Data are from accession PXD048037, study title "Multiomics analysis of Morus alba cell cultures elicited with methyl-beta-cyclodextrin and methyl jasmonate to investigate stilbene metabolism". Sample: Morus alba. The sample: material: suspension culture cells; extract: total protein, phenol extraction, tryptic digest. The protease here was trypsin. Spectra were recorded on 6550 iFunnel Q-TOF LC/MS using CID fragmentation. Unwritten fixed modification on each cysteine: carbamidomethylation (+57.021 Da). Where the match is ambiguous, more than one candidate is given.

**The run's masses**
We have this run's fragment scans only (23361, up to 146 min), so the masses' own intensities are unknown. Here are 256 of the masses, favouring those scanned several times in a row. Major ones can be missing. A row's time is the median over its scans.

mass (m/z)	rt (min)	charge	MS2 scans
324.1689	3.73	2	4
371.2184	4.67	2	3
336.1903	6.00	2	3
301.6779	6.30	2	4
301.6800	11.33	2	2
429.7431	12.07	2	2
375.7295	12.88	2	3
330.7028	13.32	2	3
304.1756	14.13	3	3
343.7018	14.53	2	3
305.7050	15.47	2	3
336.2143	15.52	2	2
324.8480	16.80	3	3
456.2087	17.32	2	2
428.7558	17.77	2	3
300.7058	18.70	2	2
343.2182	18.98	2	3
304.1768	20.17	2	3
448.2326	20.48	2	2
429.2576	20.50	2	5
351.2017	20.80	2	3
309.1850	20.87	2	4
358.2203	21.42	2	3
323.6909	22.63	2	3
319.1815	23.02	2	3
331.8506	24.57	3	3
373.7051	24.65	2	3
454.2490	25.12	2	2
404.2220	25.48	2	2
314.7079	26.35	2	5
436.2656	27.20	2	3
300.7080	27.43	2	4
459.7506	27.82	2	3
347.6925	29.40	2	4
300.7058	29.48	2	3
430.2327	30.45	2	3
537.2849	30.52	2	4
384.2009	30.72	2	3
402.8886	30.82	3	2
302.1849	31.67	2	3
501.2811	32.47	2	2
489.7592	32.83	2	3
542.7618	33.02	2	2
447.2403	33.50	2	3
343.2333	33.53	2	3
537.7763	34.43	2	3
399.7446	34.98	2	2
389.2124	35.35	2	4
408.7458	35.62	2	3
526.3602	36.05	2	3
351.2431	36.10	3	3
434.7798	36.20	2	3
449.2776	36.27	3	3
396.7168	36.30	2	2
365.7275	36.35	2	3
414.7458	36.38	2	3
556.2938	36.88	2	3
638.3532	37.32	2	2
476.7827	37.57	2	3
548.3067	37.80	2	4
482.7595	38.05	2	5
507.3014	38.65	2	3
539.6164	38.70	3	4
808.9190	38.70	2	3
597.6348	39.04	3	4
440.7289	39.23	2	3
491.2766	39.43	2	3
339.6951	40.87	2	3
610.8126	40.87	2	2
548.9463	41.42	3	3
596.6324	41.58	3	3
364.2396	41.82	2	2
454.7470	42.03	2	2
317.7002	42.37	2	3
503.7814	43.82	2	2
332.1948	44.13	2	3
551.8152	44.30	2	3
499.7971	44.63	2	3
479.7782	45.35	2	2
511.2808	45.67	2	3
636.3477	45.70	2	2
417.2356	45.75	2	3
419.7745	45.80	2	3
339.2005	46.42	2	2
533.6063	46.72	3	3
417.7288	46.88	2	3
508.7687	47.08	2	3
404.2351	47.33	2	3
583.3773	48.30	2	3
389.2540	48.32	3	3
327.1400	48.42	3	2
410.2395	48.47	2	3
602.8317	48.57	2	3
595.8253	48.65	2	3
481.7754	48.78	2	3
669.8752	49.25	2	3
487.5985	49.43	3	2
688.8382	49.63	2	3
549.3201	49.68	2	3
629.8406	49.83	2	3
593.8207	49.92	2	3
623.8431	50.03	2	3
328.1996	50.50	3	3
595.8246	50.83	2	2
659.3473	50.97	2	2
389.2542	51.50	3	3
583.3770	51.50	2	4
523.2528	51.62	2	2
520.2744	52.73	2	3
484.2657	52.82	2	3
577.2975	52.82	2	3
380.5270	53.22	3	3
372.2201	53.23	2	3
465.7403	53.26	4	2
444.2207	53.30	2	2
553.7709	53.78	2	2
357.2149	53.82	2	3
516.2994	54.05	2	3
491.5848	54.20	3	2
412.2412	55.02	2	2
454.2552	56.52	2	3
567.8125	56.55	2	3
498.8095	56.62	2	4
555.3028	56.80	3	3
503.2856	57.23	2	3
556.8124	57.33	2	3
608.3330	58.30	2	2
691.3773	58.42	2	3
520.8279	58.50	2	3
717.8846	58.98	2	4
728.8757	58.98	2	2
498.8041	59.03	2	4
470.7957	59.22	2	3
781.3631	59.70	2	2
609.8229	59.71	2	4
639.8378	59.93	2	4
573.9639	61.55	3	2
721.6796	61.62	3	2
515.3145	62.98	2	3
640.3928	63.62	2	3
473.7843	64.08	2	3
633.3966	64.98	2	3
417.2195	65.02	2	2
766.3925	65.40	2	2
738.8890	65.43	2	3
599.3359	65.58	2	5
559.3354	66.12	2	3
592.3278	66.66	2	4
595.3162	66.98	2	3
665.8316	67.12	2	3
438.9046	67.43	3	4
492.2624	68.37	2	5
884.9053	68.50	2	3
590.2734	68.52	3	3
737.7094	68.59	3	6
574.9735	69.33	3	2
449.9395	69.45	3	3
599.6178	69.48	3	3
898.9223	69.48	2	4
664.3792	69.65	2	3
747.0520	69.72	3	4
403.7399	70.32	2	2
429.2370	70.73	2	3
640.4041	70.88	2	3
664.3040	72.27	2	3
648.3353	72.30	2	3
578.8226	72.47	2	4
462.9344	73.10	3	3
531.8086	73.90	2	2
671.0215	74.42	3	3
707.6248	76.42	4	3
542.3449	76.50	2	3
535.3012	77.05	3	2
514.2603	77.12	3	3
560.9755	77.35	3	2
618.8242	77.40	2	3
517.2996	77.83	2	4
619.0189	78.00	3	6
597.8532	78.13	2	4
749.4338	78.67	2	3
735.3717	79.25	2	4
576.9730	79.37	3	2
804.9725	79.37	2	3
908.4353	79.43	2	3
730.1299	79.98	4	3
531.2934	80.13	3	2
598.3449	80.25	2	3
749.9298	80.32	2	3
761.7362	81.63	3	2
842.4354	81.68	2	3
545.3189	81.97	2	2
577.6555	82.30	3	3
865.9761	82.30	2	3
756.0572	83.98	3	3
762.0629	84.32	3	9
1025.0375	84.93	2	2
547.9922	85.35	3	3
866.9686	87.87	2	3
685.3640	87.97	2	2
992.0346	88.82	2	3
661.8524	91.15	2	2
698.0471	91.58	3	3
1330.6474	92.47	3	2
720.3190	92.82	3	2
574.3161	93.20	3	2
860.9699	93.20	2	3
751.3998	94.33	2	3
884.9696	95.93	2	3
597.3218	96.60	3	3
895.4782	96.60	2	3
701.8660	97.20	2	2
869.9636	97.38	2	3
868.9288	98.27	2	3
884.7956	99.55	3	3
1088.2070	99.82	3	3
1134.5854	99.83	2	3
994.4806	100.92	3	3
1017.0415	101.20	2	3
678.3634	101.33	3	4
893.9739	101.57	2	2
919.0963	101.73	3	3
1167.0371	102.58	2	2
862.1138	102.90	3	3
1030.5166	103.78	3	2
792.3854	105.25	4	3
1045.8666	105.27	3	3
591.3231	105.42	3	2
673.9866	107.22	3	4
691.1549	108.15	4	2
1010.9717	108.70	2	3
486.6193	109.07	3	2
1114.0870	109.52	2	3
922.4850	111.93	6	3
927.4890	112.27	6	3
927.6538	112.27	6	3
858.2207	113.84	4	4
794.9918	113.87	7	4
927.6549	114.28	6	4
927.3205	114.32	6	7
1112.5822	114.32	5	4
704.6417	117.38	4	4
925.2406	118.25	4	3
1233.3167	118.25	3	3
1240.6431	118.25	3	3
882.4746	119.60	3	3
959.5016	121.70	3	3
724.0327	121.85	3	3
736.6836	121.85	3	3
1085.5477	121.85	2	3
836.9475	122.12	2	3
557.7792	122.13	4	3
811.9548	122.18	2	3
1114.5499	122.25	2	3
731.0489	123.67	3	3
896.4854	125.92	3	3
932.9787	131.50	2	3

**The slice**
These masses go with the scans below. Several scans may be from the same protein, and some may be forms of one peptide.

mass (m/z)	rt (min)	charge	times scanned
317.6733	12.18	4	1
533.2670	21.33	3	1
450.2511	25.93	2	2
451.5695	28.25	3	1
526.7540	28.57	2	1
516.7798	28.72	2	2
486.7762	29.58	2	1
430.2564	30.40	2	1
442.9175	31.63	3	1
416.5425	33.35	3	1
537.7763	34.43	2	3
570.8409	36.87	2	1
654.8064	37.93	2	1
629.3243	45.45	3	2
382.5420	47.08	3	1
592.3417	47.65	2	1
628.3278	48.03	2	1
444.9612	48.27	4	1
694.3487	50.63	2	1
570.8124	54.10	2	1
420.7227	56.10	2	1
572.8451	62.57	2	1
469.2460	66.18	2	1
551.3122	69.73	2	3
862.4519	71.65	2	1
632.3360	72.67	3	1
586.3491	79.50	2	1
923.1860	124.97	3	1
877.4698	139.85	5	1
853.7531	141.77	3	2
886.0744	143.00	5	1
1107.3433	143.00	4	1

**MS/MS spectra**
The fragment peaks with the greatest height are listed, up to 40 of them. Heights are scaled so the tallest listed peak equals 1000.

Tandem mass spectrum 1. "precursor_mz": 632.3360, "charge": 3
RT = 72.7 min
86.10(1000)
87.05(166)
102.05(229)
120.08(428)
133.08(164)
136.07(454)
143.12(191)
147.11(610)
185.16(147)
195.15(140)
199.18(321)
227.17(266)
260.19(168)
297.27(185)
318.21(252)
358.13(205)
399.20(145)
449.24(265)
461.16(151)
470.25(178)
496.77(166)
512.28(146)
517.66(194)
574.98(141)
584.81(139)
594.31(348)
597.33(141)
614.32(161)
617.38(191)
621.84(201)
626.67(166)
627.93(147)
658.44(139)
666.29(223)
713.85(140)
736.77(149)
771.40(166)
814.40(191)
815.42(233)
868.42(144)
Peak identities: [(147.11, "y1"), (318.21, "y2"), (594.31, "y4"), (814.40, "y6"), (614.32, "y11²⁺"), (227.17, "b2"), (470.25, "b4"), (399.20, "y6-NH3²⁺"), (868.42, "y7-NH3"), (199.18, "a2"), (626.67, "p-NH3³⁺"), (86.10, "immonium L/I"), (87.05, "immonium N"), (120.08, "immonium F"), (136.07, "immonium Y")]
Best hit: IINEPTAASLAYGFEK[Carbamyl]K (long shot) or IINEPTAASLAYGFEKK[Carbamyl] (long shot)

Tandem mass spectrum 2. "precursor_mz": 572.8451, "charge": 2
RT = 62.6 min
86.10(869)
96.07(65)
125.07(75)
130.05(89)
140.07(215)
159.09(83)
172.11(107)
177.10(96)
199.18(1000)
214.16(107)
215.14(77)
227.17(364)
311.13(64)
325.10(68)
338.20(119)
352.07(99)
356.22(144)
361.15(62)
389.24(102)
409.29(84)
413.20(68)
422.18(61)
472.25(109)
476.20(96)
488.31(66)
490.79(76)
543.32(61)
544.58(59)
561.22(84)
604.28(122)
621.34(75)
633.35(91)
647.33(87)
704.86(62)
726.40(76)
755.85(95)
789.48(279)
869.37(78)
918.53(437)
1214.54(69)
Peak identities: [(389.24, "y3"), (488.31, "y4"), (789.48, "y7"), (918.53, "y8"), (227.17, "b2"), (356.22, "b3"), (338.20, "b3-H2O"), (199.18, "a2"), (215.14, "internal TL"), (86.10, "immonium L/I")]
Best hit: LIESTLVTIR (very likely)

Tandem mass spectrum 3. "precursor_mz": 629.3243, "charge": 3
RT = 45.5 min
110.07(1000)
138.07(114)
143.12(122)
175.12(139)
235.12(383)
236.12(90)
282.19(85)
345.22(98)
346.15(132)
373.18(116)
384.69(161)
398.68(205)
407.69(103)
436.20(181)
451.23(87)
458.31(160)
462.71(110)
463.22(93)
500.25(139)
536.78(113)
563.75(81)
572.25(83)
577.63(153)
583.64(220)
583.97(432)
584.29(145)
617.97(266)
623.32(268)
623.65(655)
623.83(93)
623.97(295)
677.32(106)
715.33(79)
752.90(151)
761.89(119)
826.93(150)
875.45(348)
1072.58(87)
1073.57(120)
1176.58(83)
Peak identities: [(175.12, "y1"), (345.22, "y3"), (458.31, "y4"), (1072.58, "y11"), (536.78, "y11²⁺"), (761.89, "y15²⁺"), (235.12, "b2"), (677.32, "b6"), (407.69, "b7²⁺"), (436.20, "b8²⁺"), (572.25, "b11²⁺"), (752.90, "y15-H2O²⁺"), (346.15, "b3-H2O"), (398.68, "b7-H2O²⁺"), (462.71, "b9-H2O²⁺"), (563.75, "b11-NH3²⁺"), (623.32, "p-H2O³⁺"), (623.65, "p-NH3³⁺"), (110.07, "immonium H")]
Best hit: HPEELAHGANSGLDIAVR (very likely)

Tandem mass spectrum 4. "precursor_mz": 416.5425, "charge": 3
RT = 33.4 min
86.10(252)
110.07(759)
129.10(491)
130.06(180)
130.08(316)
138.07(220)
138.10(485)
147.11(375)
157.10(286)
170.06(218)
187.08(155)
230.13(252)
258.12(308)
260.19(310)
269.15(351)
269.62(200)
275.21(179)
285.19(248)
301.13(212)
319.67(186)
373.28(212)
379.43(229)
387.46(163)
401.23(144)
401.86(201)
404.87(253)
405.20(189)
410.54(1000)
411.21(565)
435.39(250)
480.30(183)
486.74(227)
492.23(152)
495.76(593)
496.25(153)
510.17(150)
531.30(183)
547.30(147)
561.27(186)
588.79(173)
Peak identities: [(147.11, "y1"), (275.21, "y2"), (269.15, "y4²⁺"), (495.76, "y9²⁺"), (588.79, "y10²⁺"), (258.12, "b2"), (129.10, "y1-H2O"), (130.08, "y1-NH3"), (486.74, "y9-H2O²⁺"), (230.13, "a2"), (410.54, "p-H2O³⁺"), (110.07, "immonium H")]
Best hit: AWHSAGTFDKK (near certain)

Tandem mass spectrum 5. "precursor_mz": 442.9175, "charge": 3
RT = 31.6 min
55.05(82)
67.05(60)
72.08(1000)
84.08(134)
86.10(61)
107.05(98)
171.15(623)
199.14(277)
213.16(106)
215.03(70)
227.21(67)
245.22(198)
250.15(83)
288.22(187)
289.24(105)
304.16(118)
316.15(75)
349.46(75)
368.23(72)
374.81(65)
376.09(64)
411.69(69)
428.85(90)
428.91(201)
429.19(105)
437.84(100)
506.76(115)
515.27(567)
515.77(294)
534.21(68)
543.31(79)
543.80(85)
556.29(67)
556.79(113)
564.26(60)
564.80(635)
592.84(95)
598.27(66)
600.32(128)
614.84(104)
Peak identities: no assignments
Best hit: unknown

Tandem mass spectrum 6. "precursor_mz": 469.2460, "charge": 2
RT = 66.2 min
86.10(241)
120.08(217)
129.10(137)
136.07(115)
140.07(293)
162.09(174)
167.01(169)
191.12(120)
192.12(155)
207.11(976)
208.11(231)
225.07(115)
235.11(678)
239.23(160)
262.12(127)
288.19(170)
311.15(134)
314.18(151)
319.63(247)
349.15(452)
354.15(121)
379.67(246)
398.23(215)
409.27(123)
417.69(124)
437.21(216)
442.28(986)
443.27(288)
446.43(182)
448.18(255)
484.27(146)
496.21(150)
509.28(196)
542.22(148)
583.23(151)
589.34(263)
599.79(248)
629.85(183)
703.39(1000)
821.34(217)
Peak identities: [(442.28, "y4"), (589.34, "y5"), (703.39, "y6"), (235.11, "b2"), (349.15, "b3"), (496.21, "b4"), (207.11, "a2"), (262.12, "internal FN"), (86.10, "immonium L/I"), (120.08, "immonium F")]
Best hit: SFNFPGLR (likely)

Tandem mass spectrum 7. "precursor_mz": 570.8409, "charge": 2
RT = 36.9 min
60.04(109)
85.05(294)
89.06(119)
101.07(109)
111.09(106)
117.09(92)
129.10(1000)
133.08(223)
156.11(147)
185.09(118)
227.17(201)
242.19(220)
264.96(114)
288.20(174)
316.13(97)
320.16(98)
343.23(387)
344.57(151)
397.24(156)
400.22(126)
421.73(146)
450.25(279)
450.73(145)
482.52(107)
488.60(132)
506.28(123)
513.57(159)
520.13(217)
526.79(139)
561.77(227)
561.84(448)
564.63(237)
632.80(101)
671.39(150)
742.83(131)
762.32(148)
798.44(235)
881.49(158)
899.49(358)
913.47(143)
Peak identities: [(288.20, "y2"), (798.44, "y7"), (899.49, "y8"), (450.25, "y8²⁺"), (242.19, "b2"), (343.23, "b3"), (881.49, "y8-H2O"), (561.84, "p-H2O²⁺")]
Best hit: LKTPVENALR (very likely)

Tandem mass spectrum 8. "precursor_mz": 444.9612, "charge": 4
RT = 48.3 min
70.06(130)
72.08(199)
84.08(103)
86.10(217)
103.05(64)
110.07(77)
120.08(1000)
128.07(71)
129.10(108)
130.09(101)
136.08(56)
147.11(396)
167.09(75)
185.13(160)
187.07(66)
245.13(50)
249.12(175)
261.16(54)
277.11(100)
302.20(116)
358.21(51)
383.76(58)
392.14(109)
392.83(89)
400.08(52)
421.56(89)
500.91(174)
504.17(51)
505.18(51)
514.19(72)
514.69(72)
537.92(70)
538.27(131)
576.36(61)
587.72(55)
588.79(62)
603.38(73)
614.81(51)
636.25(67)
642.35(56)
Peak identities: [(147.11, "y1"), (603.38, "y5"), (302.20, "y5²⁺"), (500.91, "y13³⁺"), (587.72, "b10²⁺"), (636.25, "b11²⁺"), (130.09, "y1-NH3"), (249.12, "a2"), (187.07, "internal EG"), (245.13, "internal PF"), (261.16, "internal FL"), (358.21, "internal PFL"), (70.06, "immonium P"), (72.08, "immonium V"), (84.08, "immonium K-NH3"), (86.10, "immonium L/I"), (110.07, "immonium H"), (120.08, "immonium F"), (136.08, "immonium Y")]
Best hit: FEGCYHGHADPFLVK (very likely)

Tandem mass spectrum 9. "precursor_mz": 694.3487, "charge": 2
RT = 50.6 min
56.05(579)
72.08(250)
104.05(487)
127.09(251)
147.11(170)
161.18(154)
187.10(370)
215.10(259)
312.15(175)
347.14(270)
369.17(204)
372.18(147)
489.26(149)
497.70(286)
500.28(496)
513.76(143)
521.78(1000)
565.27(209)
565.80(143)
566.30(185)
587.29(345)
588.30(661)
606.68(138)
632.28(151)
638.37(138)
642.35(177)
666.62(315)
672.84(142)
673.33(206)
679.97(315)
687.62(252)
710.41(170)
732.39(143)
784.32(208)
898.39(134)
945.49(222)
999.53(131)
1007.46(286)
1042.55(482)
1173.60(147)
Peak identities: [(489.26, "y4"), (945.49, "y8"), (1042.55, "y9"), (521.78, "y9²⁺"), (1173.60, "y10"), (587.29, "y10²⁺"), (215.10, "b2"), (642.35, "y5-H2O"), (187.10, "a2"), (72.08, "immonium V"), (104.05, "immonium M")]
Best hit: VDMPGLDK[Carbamyl]QDVK (long shot)

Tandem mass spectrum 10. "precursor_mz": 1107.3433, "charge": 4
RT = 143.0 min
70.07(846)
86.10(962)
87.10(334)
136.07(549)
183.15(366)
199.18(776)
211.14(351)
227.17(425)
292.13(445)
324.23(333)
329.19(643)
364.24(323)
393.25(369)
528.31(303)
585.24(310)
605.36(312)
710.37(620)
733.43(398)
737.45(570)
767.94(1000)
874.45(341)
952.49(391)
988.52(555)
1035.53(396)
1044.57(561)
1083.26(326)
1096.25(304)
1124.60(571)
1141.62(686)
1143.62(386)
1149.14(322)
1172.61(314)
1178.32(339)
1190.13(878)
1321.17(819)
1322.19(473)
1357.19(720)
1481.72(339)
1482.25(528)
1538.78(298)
Peak identities: [(329.19, "y3"), (710.37, "y6"), (1035.53, "y9"), (874.45, "y17²⁺"), (952.49, "y19²⁺"), (1044.57, "y21²⁺"), (1190.13, "y23²⁺"), (1321.17, "y25²⁺"), (1481.72, "y28²⁺"), (227.17, "b2"), (737.45, "b6"), (1141.62, "b9"), (1124.60, "b9-NH3"), (767.94, "b13-NH3²⁺"), (199.18, "a2"), (183.15, "internal PI-CO"), (211.14, "internal PI"), (292.13, "internal YQ"), (70.07, "immonium P"), (86.10, "immonium L/I"), (136.07, "immonium Y")]
Best hit: LLEPIK[Carbamyl]EQFPIISYADFYQLAGVVAVEVTGGPEVPFHPGR (long shot)

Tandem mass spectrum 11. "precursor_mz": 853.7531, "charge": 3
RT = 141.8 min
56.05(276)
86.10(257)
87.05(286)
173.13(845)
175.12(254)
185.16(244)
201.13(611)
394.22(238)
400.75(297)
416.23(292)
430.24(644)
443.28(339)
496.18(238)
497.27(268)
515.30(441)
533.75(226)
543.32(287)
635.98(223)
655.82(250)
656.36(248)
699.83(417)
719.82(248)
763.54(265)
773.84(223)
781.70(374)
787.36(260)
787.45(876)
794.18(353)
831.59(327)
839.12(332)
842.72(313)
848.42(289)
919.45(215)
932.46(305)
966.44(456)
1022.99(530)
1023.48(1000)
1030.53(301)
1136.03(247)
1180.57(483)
Peak identities: [(175.12, "y1"), (430.24, "y4"), (543.32, "y5"), (787.45, "y7"), (394.22, "y7²⁺"), (1030.53, "y9"), (787.36, "y13²⁺"), (966.44, "y16²⁺"), (1022.99, "y17²⁺"), (201.13, "b2"), (497.27, "b5-H2O"), (173.13, "a2"), (86.10, "immonium L/I"), (87.05, "immonium N"), (1023.48, "y17²⁺ iso1")]
Best hit: SLSQVLNLMDQFMENPFLSAPR and a sodium ion in place of a proton (+21.982 Da), position not fixed by the fragments (toss-up)

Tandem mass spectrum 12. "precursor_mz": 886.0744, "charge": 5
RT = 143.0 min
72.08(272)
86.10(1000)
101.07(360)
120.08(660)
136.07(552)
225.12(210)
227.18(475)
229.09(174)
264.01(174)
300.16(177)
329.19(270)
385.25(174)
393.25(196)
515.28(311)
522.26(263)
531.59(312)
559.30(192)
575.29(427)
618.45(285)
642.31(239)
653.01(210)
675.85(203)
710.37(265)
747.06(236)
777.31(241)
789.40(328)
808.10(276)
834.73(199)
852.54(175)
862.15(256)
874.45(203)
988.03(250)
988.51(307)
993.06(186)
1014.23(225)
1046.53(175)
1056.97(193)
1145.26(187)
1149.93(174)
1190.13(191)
Peak identities: [(329.19, "y3"), (710.37, "y6"), (575.29, "y11²⁺"), (789.40, "y15²⁺"), (874.45, "y17²⁺"), (988.03, "y20²⁺"), (1190.13, "y23²⁺"), (227.18, "b2"), (225.12, "y4-NH3²⁺"), (300.16, "internal AVE"), (72.08, "immonium V"), (86.10, "immonium L/I"), (101.07, "immonium Q"), (120.08, "immonium F"), (136.07, "immonium Y")]
Best hit: LLEPIK[Carbamyl]EQFPIISYADFYQLAGVVAVEVTGGPEVPFHPGR (long shot)

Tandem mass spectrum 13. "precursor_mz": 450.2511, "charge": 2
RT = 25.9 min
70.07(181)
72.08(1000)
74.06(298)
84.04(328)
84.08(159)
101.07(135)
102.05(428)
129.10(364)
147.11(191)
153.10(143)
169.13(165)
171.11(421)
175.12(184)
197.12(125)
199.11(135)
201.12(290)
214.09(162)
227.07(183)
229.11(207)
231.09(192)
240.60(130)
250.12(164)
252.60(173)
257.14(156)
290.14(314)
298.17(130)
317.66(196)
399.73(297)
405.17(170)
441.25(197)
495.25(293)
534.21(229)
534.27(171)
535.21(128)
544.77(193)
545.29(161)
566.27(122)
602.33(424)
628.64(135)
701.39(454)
Peak identities: [(175.12, "y1"), (602.33, "y5"), (701.39, "y6"), (399.73, "y7²⁺"), (199.11, "b2"), (298.17, "b3"), (74.06, "a1"), (171.11, "a2"), (441.25, "p-H2O²⁺"), (70.07, "immonium P"), (72.08, "immonium V"), (84.04, "immonium E-H2O"), (102.05, "immonium E")]
Best hit: TPVENALR (very likely)

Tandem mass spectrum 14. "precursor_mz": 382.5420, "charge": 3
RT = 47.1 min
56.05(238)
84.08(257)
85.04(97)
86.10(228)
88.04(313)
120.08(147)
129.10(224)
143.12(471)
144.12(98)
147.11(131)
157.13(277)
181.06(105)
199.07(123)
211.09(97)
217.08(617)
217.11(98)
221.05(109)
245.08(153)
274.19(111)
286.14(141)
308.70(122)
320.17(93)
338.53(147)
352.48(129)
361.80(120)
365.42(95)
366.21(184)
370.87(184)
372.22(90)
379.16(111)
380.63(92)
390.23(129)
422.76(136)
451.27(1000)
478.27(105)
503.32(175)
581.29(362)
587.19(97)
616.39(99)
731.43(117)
Peak identities: [(147.11, "y1"), (390.23, "y3"), (503.32, "y4"), (731.43, "y6"), (422.76, "y7²⁺"), (451.27, "y8²⁺"), (245.08, "b2"), (129.10, "y1-H2O"), (372.22, "y3-H2O"), (88.04, "a1"), (217.08, "a2"), (286.14, "internal GID"), (84.08, "immonium K-NH3"), (86.10, "immonium L/I")]
Best hit: DEGIDLLKDK (near certain)

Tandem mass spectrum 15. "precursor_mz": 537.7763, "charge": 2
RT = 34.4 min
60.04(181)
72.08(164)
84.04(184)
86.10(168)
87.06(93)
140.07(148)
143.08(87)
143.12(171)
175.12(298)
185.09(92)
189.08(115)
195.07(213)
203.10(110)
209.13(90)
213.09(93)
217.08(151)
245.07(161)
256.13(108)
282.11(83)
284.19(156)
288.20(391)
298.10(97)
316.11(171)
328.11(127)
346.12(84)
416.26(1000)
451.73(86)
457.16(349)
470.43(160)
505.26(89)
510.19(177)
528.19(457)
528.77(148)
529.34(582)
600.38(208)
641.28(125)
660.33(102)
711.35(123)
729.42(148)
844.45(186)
Peak identities: [(175.12, "y1"), (288.20, "y2"), (416.26, "y3"), (529.34, "y4"), (600.38, "y5"), (729.42, "y6"), (844.45, "y7"), (213.09, "b2-H2O"), (328.11, "b3-H2O"), (457.16, "b4-H2O"), (528.19, "b5-H2O"), (641.28, "b6-H2O"), (203.10, "a2"), (528.77, "p-H2O²⁺"), (217.08, "internal TD"), (245.07, "internal DE"), (316.11, "internal DEA"), (86.10, "immonium L/I")]
Best hit: ETDEALQLR (near certain)

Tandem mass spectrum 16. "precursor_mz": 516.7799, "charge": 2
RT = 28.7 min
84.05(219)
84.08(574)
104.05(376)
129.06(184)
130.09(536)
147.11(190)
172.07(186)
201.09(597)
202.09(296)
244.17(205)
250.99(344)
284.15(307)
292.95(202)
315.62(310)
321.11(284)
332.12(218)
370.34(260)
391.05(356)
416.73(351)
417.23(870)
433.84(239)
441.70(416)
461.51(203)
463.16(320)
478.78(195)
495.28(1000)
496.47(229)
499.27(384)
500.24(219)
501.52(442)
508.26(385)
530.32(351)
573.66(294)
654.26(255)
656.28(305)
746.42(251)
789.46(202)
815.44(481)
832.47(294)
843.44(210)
Peak identities: [(147.11, "y1"), (530.32, "y5"), (832.47, "y7"), (416.73, "y7²⁺"), (201.09, "b2"), (332.12, "b3"), (130.09, "y1-NH3"), (815.44, "y7-NH3"), (656.28, "b6-H2O"), (508.26, "p-NH3²⁺"), (104.05, "immonium M")]
Best hit: AEMK[Carbamyl]NGVLK (very likely)

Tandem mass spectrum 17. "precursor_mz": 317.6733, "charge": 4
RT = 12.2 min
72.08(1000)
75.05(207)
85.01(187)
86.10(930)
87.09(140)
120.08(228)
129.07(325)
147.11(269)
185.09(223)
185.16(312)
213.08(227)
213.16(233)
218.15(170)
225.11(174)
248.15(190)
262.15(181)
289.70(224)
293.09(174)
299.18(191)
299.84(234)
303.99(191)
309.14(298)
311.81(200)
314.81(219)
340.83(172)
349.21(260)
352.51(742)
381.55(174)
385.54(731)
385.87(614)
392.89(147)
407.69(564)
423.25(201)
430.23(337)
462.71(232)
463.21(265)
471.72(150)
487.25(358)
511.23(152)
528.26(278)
Peak identities: [(407.69, "y7²⁺"), (471.72, "y8²⁺"), (528.26, "y9²⁺"), (352.51, "y9³⁺"), (385.54, "y10³⁺"), (213.16, "b2"), (462.71, "y8-H2O²⁺"), (463.21, "y8-NH3²⁺"), (185.16, "a2"), (72.08, "immonium V"), (86.10, "immonium L/I")]
Best hit: LVLQHDDGSKR (likely)

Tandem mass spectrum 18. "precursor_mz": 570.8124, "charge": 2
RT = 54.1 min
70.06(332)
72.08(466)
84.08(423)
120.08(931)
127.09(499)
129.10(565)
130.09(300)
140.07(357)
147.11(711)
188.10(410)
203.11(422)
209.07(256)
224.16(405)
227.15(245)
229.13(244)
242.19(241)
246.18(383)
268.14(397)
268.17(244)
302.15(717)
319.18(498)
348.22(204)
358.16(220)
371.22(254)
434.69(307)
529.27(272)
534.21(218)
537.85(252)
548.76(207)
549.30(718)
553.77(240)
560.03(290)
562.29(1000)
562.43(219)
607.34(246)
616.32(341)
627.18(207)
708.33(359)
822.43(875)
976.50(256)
Peak identities: [(147.11, "y1"), (246.18, "y2"), (607.34, "y5"), (822.43, "y7"), (319.18, "b2"), (129.10, "y1-H2O"), (302.15, "b2-NH3"), (616.32, "b5-NH3"), (976.50, "b8-H2O"), (562.29, "p-NH3²⁺"), (72.08, "immonium V"), (84.08, "immonium K-NH3"), (120.08, "immonium F")]
Best hit: FK[Carbamyl]NTVFDVK (very likely)

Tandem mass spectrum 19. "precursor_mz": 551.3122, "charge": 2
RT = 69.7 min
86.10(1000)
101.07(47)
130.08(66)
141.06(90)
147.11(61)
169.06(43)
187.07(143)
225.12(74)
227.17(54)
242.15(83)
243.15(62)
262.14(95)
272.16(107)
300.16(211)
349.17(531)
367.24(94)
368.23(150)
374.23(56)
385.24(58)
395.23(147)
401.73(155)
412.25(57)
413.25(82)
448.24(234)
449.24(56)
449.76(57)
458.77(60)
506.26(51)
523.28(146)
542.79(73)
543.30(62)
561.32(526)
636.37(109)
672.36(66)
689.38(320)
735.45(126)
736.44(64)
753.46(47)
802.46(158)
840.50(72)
Peak identities: [(147.11, "y1"), (262.14, "y2"), (349.17, "y3"), (448.24, "y4"), (561.32, "y5"), (689.38, "y6"), (802.46, "y7"), (401.73, "y7²⁺"), (300.16, "b3"), (753.46, "b7"), (672.36, "y6-NH3"), (449.76, "y8-NH3²⁺"), (169.06, "b2-H2O"), (395.23, "b4-H2O"), (523.28, "b5-H2O"), (636.37, "b6-H2O"), (735.45, "b7-H2O"), (272.16, "a3"), (542.79, "p-NH3²⁺"), (227.17, "internal LL"), (242.15, "internal LQ"), (412.25, "internal GLLQ"), (86.10, "immonium L/I"), (101.07, "immonium Q")]
Best hit: EGLLQLVSDK (near certain)

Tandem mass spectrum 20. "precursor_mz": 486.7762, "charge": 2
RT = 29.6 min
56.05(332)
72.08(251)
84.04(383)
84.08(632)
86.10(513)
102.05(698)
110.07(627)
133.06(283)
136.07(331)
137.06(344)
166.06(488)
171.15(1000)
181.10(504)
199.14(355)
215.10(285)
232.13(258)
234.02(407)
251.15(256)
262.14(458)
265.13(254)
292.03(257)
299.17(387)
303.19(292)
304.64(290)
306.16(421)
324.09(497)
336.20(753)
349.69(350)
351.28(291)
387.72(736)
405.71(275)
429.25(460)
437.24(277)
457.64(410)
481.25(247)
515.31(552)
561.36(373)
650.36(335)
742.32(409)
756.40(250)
Peak identities: [(262.14, "y2"), (387.72, "y6²⁺"), (437.24, "y7²⁺"), (199.14, "b2"), (336.20, "b3"), (756.40, "y6-H2O"), (171.15, "a2"), (72.08, "immonium V"), (84.08, "immonium K-NH3"), (86.10, "immonium L/I"), (110.07, "immonium H"), (136.07, "immonium Y")]
Best hit: VVHIYVDK (very likely)

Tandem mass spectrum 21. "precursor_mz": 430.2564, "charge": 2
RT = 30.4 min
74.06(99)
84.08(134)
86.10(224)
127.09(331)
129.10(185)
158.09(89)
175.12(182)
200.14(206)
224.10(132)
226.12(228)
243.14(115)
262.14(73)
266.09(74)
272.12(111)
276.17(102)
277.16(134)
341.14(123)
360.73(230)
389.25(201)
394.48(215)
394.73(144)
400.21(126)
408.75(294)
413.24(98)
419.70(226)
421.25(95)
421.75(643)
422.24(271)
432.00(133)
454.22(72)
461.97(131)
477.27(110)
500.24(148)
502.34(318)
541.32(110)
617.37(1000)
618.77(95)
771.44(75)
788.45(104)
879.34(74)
Peak identities: [(175.12, "y1"), (276.17, "y2"), (389.25, "y3"), (502.34, "y4"), (617.37, "y5"), (788.45, "y6"), (394.73, "y6²⁺"), (243.14, "b2"), (158.09, "y1-NH3"), (771.44, "y6-NH3"), (226.12, "b2-NH3"), (341.14, "b3-NH3"), (454.22, "b4-NH3"), (421.25, "p-H2O²⁺"), (421.75, "p-NH3²⁺"), (74.06, "immonium T"), (86.10, "immonium L/I")]
Best hit: AK[Carbamyl]DLLTR (very likely)

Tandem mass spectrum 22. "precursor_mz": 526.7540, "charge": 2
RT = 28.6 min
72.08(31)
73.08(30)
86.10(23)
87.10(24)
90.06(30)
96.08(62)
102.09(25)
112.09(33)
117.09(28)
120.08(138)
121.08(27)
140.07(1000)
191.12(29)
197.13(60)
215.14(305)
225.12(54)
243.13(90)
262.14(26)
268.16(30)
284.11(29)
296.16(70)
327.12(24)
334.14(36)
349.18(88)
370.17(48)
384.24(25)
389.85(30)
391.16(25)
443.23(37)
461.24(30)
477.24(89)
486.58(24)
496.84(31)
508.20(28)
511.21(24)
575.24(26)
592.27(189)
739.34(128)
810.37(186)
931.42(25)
Peak identities: no assignments
Best hit: unassigned

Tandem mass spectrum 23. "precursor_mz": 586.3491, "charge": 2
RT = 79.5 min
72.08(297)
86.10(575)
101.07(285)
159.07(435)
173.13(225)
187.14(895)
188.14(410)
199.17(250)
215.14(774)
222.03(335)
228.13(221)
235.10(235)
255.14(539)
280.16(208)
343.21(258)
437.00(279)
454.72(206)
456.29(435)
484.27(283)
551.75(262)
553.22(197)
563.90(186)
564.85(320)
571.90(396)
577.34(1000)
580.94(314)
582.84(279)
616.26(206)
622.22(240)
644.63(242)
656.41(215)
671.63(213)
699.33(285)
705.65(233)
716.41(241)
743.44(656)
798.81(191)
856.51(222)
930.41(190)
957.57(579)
Peak identities: no assignments
Best hit: no peptide assigned

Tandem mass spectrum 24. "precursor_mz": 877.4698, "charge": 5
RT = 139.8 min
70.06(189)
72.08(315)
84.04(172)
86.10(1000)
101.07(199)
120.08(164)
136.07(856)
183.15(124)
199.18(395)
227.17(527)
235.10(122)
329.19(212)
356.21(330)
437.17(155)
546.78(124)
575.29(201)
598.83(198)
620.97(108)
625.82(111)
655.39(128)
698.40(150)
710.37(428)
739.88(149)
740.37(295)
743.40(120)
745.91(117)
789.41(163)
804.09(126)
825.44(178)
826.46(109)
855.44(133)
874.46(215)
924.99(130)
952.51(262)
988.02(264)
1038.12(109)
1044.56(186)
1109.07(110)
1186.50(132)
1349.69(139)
Peak identities: [(329.19, "y3"), (710.37, "y6"), (546.78, "y10²⁺"), (575.29, "y11²⁺"), (625.82, "y12²⁺"), (1349.69, "y13"), (739.88, "y14²⁺"), (789.41, "y15²⁺"), (874.46, "y17²⁺"), (952.51, "y19²⁺"), (988.02, "y20²⁺"), (1044.56, "y21²⁺"), (227.17, "b2"), (356.21, "b3"), (199.18, "a2"), (437.17, "internal SYAD"), (743.40, "internal PIKEQF"), (70.06, "immonium P"), (72.08, "immonium V"), (84.04, "immonium E-H2O"), (86.10, "immonium L/I"), (120.08, "immonium F"), (136.07, "immonium Y")]
Best hit: LLEPIKEQFPIISYADFYQLAGVVAVEVTGGPEVPFHPGR (very likely)

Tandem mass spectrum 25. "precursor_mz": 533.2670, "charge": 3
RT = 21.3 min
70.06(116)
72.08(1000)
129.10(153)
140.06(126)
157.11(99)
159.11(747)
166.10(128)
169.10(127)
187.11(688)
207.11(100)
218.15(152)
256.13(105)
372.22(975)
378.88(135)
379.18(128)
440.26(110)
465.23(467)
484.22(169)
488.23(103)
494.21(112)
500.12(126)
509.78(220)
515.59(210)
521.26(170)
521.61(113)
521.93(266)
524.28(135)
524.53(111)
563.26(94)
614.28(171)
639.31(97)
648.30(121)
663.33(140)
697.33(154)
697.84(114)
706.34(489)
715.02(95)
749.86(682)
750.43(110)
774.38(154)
Peak identities: [(218.15, "y2"), (372.22, "y4"), (706.34, "y14²⁺"), (749.86, "y15²⁺"), (187.11, "b2"), (129.10, "y1-H2O"), (169.10, "b2-H2O"), (256.13, "b3-H2O"), (159.11, "a2"), (70.06, "immonium P"), (72.08, "immonium V")]
Best hit: VSSVTDHVGTQDPGAK (very likely)

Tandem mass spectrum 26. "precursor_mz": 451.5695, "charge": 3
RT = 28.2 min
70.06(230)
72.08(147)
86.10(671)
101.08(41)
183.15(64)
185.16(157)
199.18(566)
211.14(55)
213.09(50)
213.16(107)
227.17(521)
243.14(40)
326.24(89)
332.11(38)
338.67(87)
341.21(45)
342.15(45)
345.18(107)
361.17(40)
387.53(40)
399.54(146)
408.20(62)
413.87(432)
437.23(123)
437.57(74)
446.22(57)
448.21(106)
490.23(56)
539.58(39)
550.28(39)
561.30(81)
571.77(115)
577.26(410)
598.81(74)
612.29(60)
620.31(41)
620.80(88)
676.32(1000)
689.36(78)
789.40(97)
Peak identities: no assignments
Best hit: not identified

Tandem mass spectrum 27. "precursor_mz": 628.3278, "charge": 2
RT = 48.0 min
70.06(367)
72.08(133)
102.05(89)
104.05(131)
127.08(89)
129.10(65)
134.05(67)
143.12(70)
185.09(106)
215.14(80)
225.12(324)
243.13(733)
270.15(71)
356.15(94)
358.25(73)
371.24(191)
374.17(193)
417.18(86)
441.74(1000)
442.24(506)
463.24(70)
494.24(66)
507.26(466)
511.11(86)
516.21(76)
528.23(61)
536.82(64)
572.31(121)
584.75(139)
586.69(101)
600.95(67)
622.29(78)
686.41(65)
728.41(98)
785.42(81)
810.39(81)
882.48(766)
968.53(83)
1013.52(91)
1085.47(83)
Peak identities: [(371.24, "y3"), (572.31, "y5"), (728.41, "y7"), (785.42, "y8"), (882.48, "y9"), (441.74, "y9²⁺"), (1013.52, "y10"), (507.26, "y10²⁺"), (243.13, "b2"), (374.17, "b3"), (225.12, "b2-H2O"), (102.05, "a1"), (215.14, "a2"), (70.06, "immonium P"), (72.08, "immonium V"), (104.05, "immonium M")]
Best hit: ELMPGGVNSPVR (near certain)

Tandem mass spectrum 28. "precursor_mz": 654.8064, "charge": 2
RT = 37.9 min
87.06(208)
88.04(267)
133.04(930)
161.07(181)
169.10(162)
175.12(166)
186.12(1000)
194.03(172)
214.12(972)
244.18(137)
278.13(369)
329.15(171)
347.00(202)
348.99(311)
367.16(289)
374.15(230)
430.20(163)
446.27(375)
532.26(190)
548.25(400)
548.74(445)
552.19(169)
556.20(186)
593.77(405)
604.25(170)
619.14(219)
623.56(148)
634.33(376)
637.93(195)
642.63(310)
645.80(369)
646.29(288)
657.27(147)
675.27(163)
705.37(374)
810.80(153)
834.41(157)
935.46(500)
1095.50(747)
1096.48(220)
Peak identities: [(175.12, "y1"), (446.27, "y4"), (634.33, "y6"), (705.37, "y7"), (834.41, "y8"), (935.46, "y9"), (1095.50, "y10"), (548.25, "y10²⁺"), (214.12, "b2"), (374.15, "b3"), (604.25, "b5"), (675.27, "b6"), (657.27, "b6-H2O"), (87.06, "a1"), (186.12, "a2"), (645.80, "p-H2O²⁺"), (646.29, "p-NH3²⁺"), (133.04, "immonium C(cam)")]
Best hit: NVCTEAGMSAIR (near certain)

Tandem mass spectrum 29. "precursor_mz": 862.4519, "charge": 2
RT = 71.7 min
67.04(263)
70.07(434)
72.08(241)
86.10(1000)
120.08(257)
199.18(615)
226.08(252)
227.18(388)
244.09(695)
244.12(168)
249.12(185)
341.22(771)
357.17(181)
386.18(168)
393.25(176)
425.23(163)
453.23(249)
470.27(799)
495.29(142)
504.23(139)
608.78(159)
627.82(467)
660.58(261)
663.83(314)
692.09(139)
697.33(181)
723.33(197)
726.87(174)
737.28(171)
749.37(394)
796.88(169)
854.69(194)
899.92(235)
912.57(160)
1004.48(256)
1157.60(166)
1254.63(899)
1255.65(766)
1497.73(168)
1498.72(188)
Peak identities: [(1157.60, "y11"), (1254.63, "y12"), (627.82, "y12²⁺"), (1497.73, "y14"), (749.37, "y14²⁺"), (227.18, "b2"), (341.22, "b3"), (470.27, "b4"), (697.33, "y6-NH3"), (453.23, "b4-NH3"), (199.18, "a2"), (70.07, "immonium P"), (86.10, "immonium L/I"), (1498.72, "y14 iso1")]
Best hit: IINEPTAASLAYGFEK (very likely)

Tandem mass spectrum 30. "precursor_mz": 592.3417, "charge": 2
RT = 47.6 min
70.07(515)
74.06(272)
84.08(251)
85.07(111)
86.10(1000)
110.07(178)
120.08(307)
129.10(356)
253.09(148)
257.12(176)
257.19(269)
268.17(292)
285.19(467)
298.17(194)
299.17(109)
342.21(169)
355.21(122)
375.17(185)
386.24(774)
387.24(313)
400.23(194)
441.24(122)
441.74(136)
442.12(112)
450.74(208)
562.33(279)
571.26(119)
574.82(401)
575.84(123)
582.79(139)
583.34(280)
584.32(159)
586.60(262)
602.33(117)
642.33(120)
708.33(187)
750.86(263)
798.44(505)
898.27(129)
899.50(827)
Peak identities: [(602.33, "y5"), (798.44, "y7"), (899.50, "y8"), (285.19, "b2"), (386.24, "b3"), (584.32, "y5-H2O"), (441.74, "y8-NH3²⁺"), (268.17, "b2-NH3"), (583.34, "p-H2O²⁺"), (70.07, "immonium P"), (74.06, "immonium T"), (86.10, "immonium L/I")]
Best hit: LK[Carbamyl]TPVENALR (long shot)

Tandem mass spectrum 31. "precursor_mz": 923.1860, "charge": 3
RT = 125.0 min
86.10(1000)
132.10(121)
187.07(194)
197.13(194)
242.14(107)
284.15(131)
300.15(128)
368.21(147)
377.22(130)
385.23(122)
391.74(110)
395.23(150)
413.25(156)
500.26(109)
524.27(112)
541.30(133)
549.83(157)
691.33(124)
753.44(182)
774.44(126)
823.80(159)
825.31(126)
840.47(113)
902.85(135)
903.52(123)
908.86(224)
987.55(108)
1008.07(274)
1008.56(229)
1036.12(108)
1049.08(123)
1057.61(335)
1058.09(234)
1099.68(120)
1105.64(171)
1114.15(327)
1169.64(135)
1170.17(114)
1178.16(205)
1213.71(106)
Peak identities: [(549.83, "y9²⁺"), (1213.71, "y10"), (1008.07, "y17²⁺"), (1057.61, "y18²⁺"), (1114.15, "y19²⁺"), (1178.16, "y20²⁺"), (187.07, "b2"), (300.15, "b3"), (413.25, "b4"), (541.30, "b5"), (753.44, "b7"), (840.47, "b8"), (1049.08, "y18-NH3²⁺"), (1105.64, "y19-NH3²⁺"), (1169.64, "y20-NH3²⁺"), (395.23, "b4-H2O"), (524.27, "b5-NH3"), (86.10, "immonium L/I")]
Best hit: EGLLQLVSDK[Carbamyl]TLLTDPIFRPLVEK (long shot)

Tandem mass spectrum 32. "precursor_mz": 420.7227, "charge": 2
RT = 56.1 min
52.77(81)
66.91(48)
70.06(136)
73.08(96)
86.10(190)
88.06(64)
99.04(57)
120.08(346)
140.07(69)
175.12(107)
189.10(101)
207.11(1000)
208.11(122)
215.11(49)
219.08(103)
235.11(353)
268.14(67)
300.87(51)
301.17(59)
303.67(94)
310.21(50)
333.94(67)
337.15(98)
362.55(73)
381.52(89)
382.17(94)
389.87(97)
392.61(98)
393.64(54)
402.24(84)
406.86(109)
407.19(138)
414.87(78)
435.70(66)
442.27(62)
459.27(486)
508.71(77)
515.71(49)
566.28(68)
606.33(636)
Peak identities: [(175.12, "y1"), (402.24, "y4"), (459.27, "y5"), (606.33, "y6"), (303.67, "y6²⁺"), (235.11, "b2"), (382.17, "b3"), (207.11, "a2"), (86.10, "immonium L/I"), (120.08, "immonium F")]
Best hit: SFFGGLGR (very likely)

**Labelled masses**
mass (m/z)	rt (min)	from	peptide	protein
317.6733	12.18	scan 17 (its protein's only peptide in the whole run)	LVLQHDDGSKR (uncertain)	Ninja-family protein (W8E2E5), if the peptide is right (rests on one peptide)
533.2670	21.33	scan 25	VSSVTDHVGTQDPGAK	RNA-binding protein 39 (W9QGD1)
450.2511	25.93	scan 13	TPVENALR	Stromal 70 kDa heat shock-related protein (W9R0D5)
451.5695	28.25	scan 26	not assigned	-
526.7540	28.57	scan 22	not assigned	-
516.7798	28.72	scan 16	AEMK[Carbamyl]NGVLK	SHSP domain-containing protein (W9T1J8)
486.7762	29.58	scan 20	VVHIYVDK	RNA-binding protein 39 (W9QGD1)
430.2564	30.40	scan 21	AK[Carbamyl]DLLTR	Mitochondrial outer membrane protein porin 2 (W9RIY9)
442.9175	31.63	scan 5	not assigned	-
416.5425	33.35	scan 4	AWHSAGTFDKK	APX
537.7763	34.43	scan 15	ETDEALQLR	SHSP domain-containing protein (W9T1J8)
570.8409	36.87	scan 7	LKTPVENALR	Stromal 70 kDa heat shock-related protein (W9R0D5)
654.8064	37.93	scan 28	NVCTEAGMSAIR	26S protease regulatory subunit S10B-B-like protein (W9S5D2)
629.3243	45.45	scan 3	HPEELAHGANSGLDIAVR	APX
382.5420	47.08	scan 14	DEGIDLLKDK	Stromal 70 kDa heat shock-related protein (W9R0D5)
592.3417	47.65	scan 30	LK[Carbamyl]TPVENALR (only a guess)	Stromal 70 kDa heat shock-related protein (W9R0D5), if the peptide is right
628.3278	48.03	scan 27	ELMPGGVNSPVR	glutamate-1-semialdehyde 2,1-aminomutase (W9R5H4)
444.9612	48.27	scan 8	FEGCYHGHADPFLVK	glutamate-1-semialdehyde 2,1-aminomutase (W9R5H4)
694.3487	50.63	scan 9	VDMPGLDK[Carbamyl]QDVK (only a guess)	SHSP domain-containing protein (W9T1J8), if the peptide is right
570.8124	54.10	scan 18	FK[Carbamyl]NTVFDVK	Mitochondrial outer membrane protein porin 2 (W9RIY9)
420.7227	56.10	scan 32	SFFGGLGR	Mal d 1-associated protein (W9SK10)
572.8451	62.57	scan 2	LIESTLVTIR	Dynamin-related protein 5A (W9RMA5)
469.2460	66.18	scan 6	SFNFPGLR (uncertain)	Mal d 1-associated protein (W9SK10), if the peptide is right
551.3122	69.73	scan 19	EGLLQLVSDK	APX
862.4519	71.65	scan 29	IINEPTAASLAYGFEK	Stromal 70 kDa heat shock-related protein (W9R0D5)
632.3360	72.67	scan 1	IINEPTAASLAYGFEK[Carbamyl]K (only a guess)	Stromal 70 kDa heat shock-related protein (W9R0D5), if the peptide is right
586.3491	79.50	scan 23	not assigned	-
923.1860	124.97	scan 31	EGLLQLVSDK[Carbamyl]TLLTDPIFRPLVEK (only a guess)	APX, if the peptide is right
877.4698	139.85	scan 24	LLEPIKEQFPIISYADFYQLAGVVAVEVTGGPEVPFHPGR	APX
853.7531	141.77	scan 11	SLSQVLNLMDQFMENPFLSAPR plus a sodium ion in place of a proton (+21.982 Da), site not determined (only a guess)	SHSP domain-containing protein (W9T1J8), if the peptide is right
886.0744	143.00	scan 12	LLEPIK[Carbamyl]EQFPIISYADFYQLAGVVAVEVTGGPEVPFHPGR (only a guess)	APX, if the peptide is right
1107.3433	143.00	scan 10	LLEPIK[Carbamyl]EQFPIISYADFYQLAGVVAVEVTGGPEVPFHPGR (only a guess)	APX, if the peptide is right

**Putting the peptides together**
- Scans 3, 4, 19 and 24: 4 peptides of L-ascorbate peroxidase (APX, A0A2P1EDR3, Morus alba). These scans cover residues 40-50, 62-119 and 199-208 of its 249 residues. Scans 10, 12 and 31 may belong here too.
- Scans 7, 13, 14 and 29: 4 peptides of Stromal 70 kDa heat shock-related protein (L484_002330, W9R0D5, Morus notabilis). These scans cover residues 233-248, 307-316 and 376-385 of its 707 residues. Scans 1 and 30 may belong here too.
- Scans 8 and 27: 2 peptides of glutamate-1-semialdehyde 2,1-aminomutase (L484_008822, W9R5H4, Morus notabilis). These scans cover residues 64-75 and 189-203 of its 476 residues.
- Scans 15 and 16: 2 peptides of SHSP domain-containing protein (L484_001270, W9T1J8, Morus notabilis). These scans cover residues 124-132 and 189-197 of its 217 residues. Scans 9 and 11 may belong here too.
- Scans 18 and 21: 2 peptides of Mitochondrial outer membrane protein porin 2 (L484_009397, W9RIY9, Morus notabilis). These scans cover residues 15-21 and 62-70 of its 276 residues.
- Scans 20 and 25: 2 peptides of RNA-binding protein 39 (L484_016527, W9QGD1, Morus notabilis). These scans cover residues 386-401 and 519-526 of its 773 residues.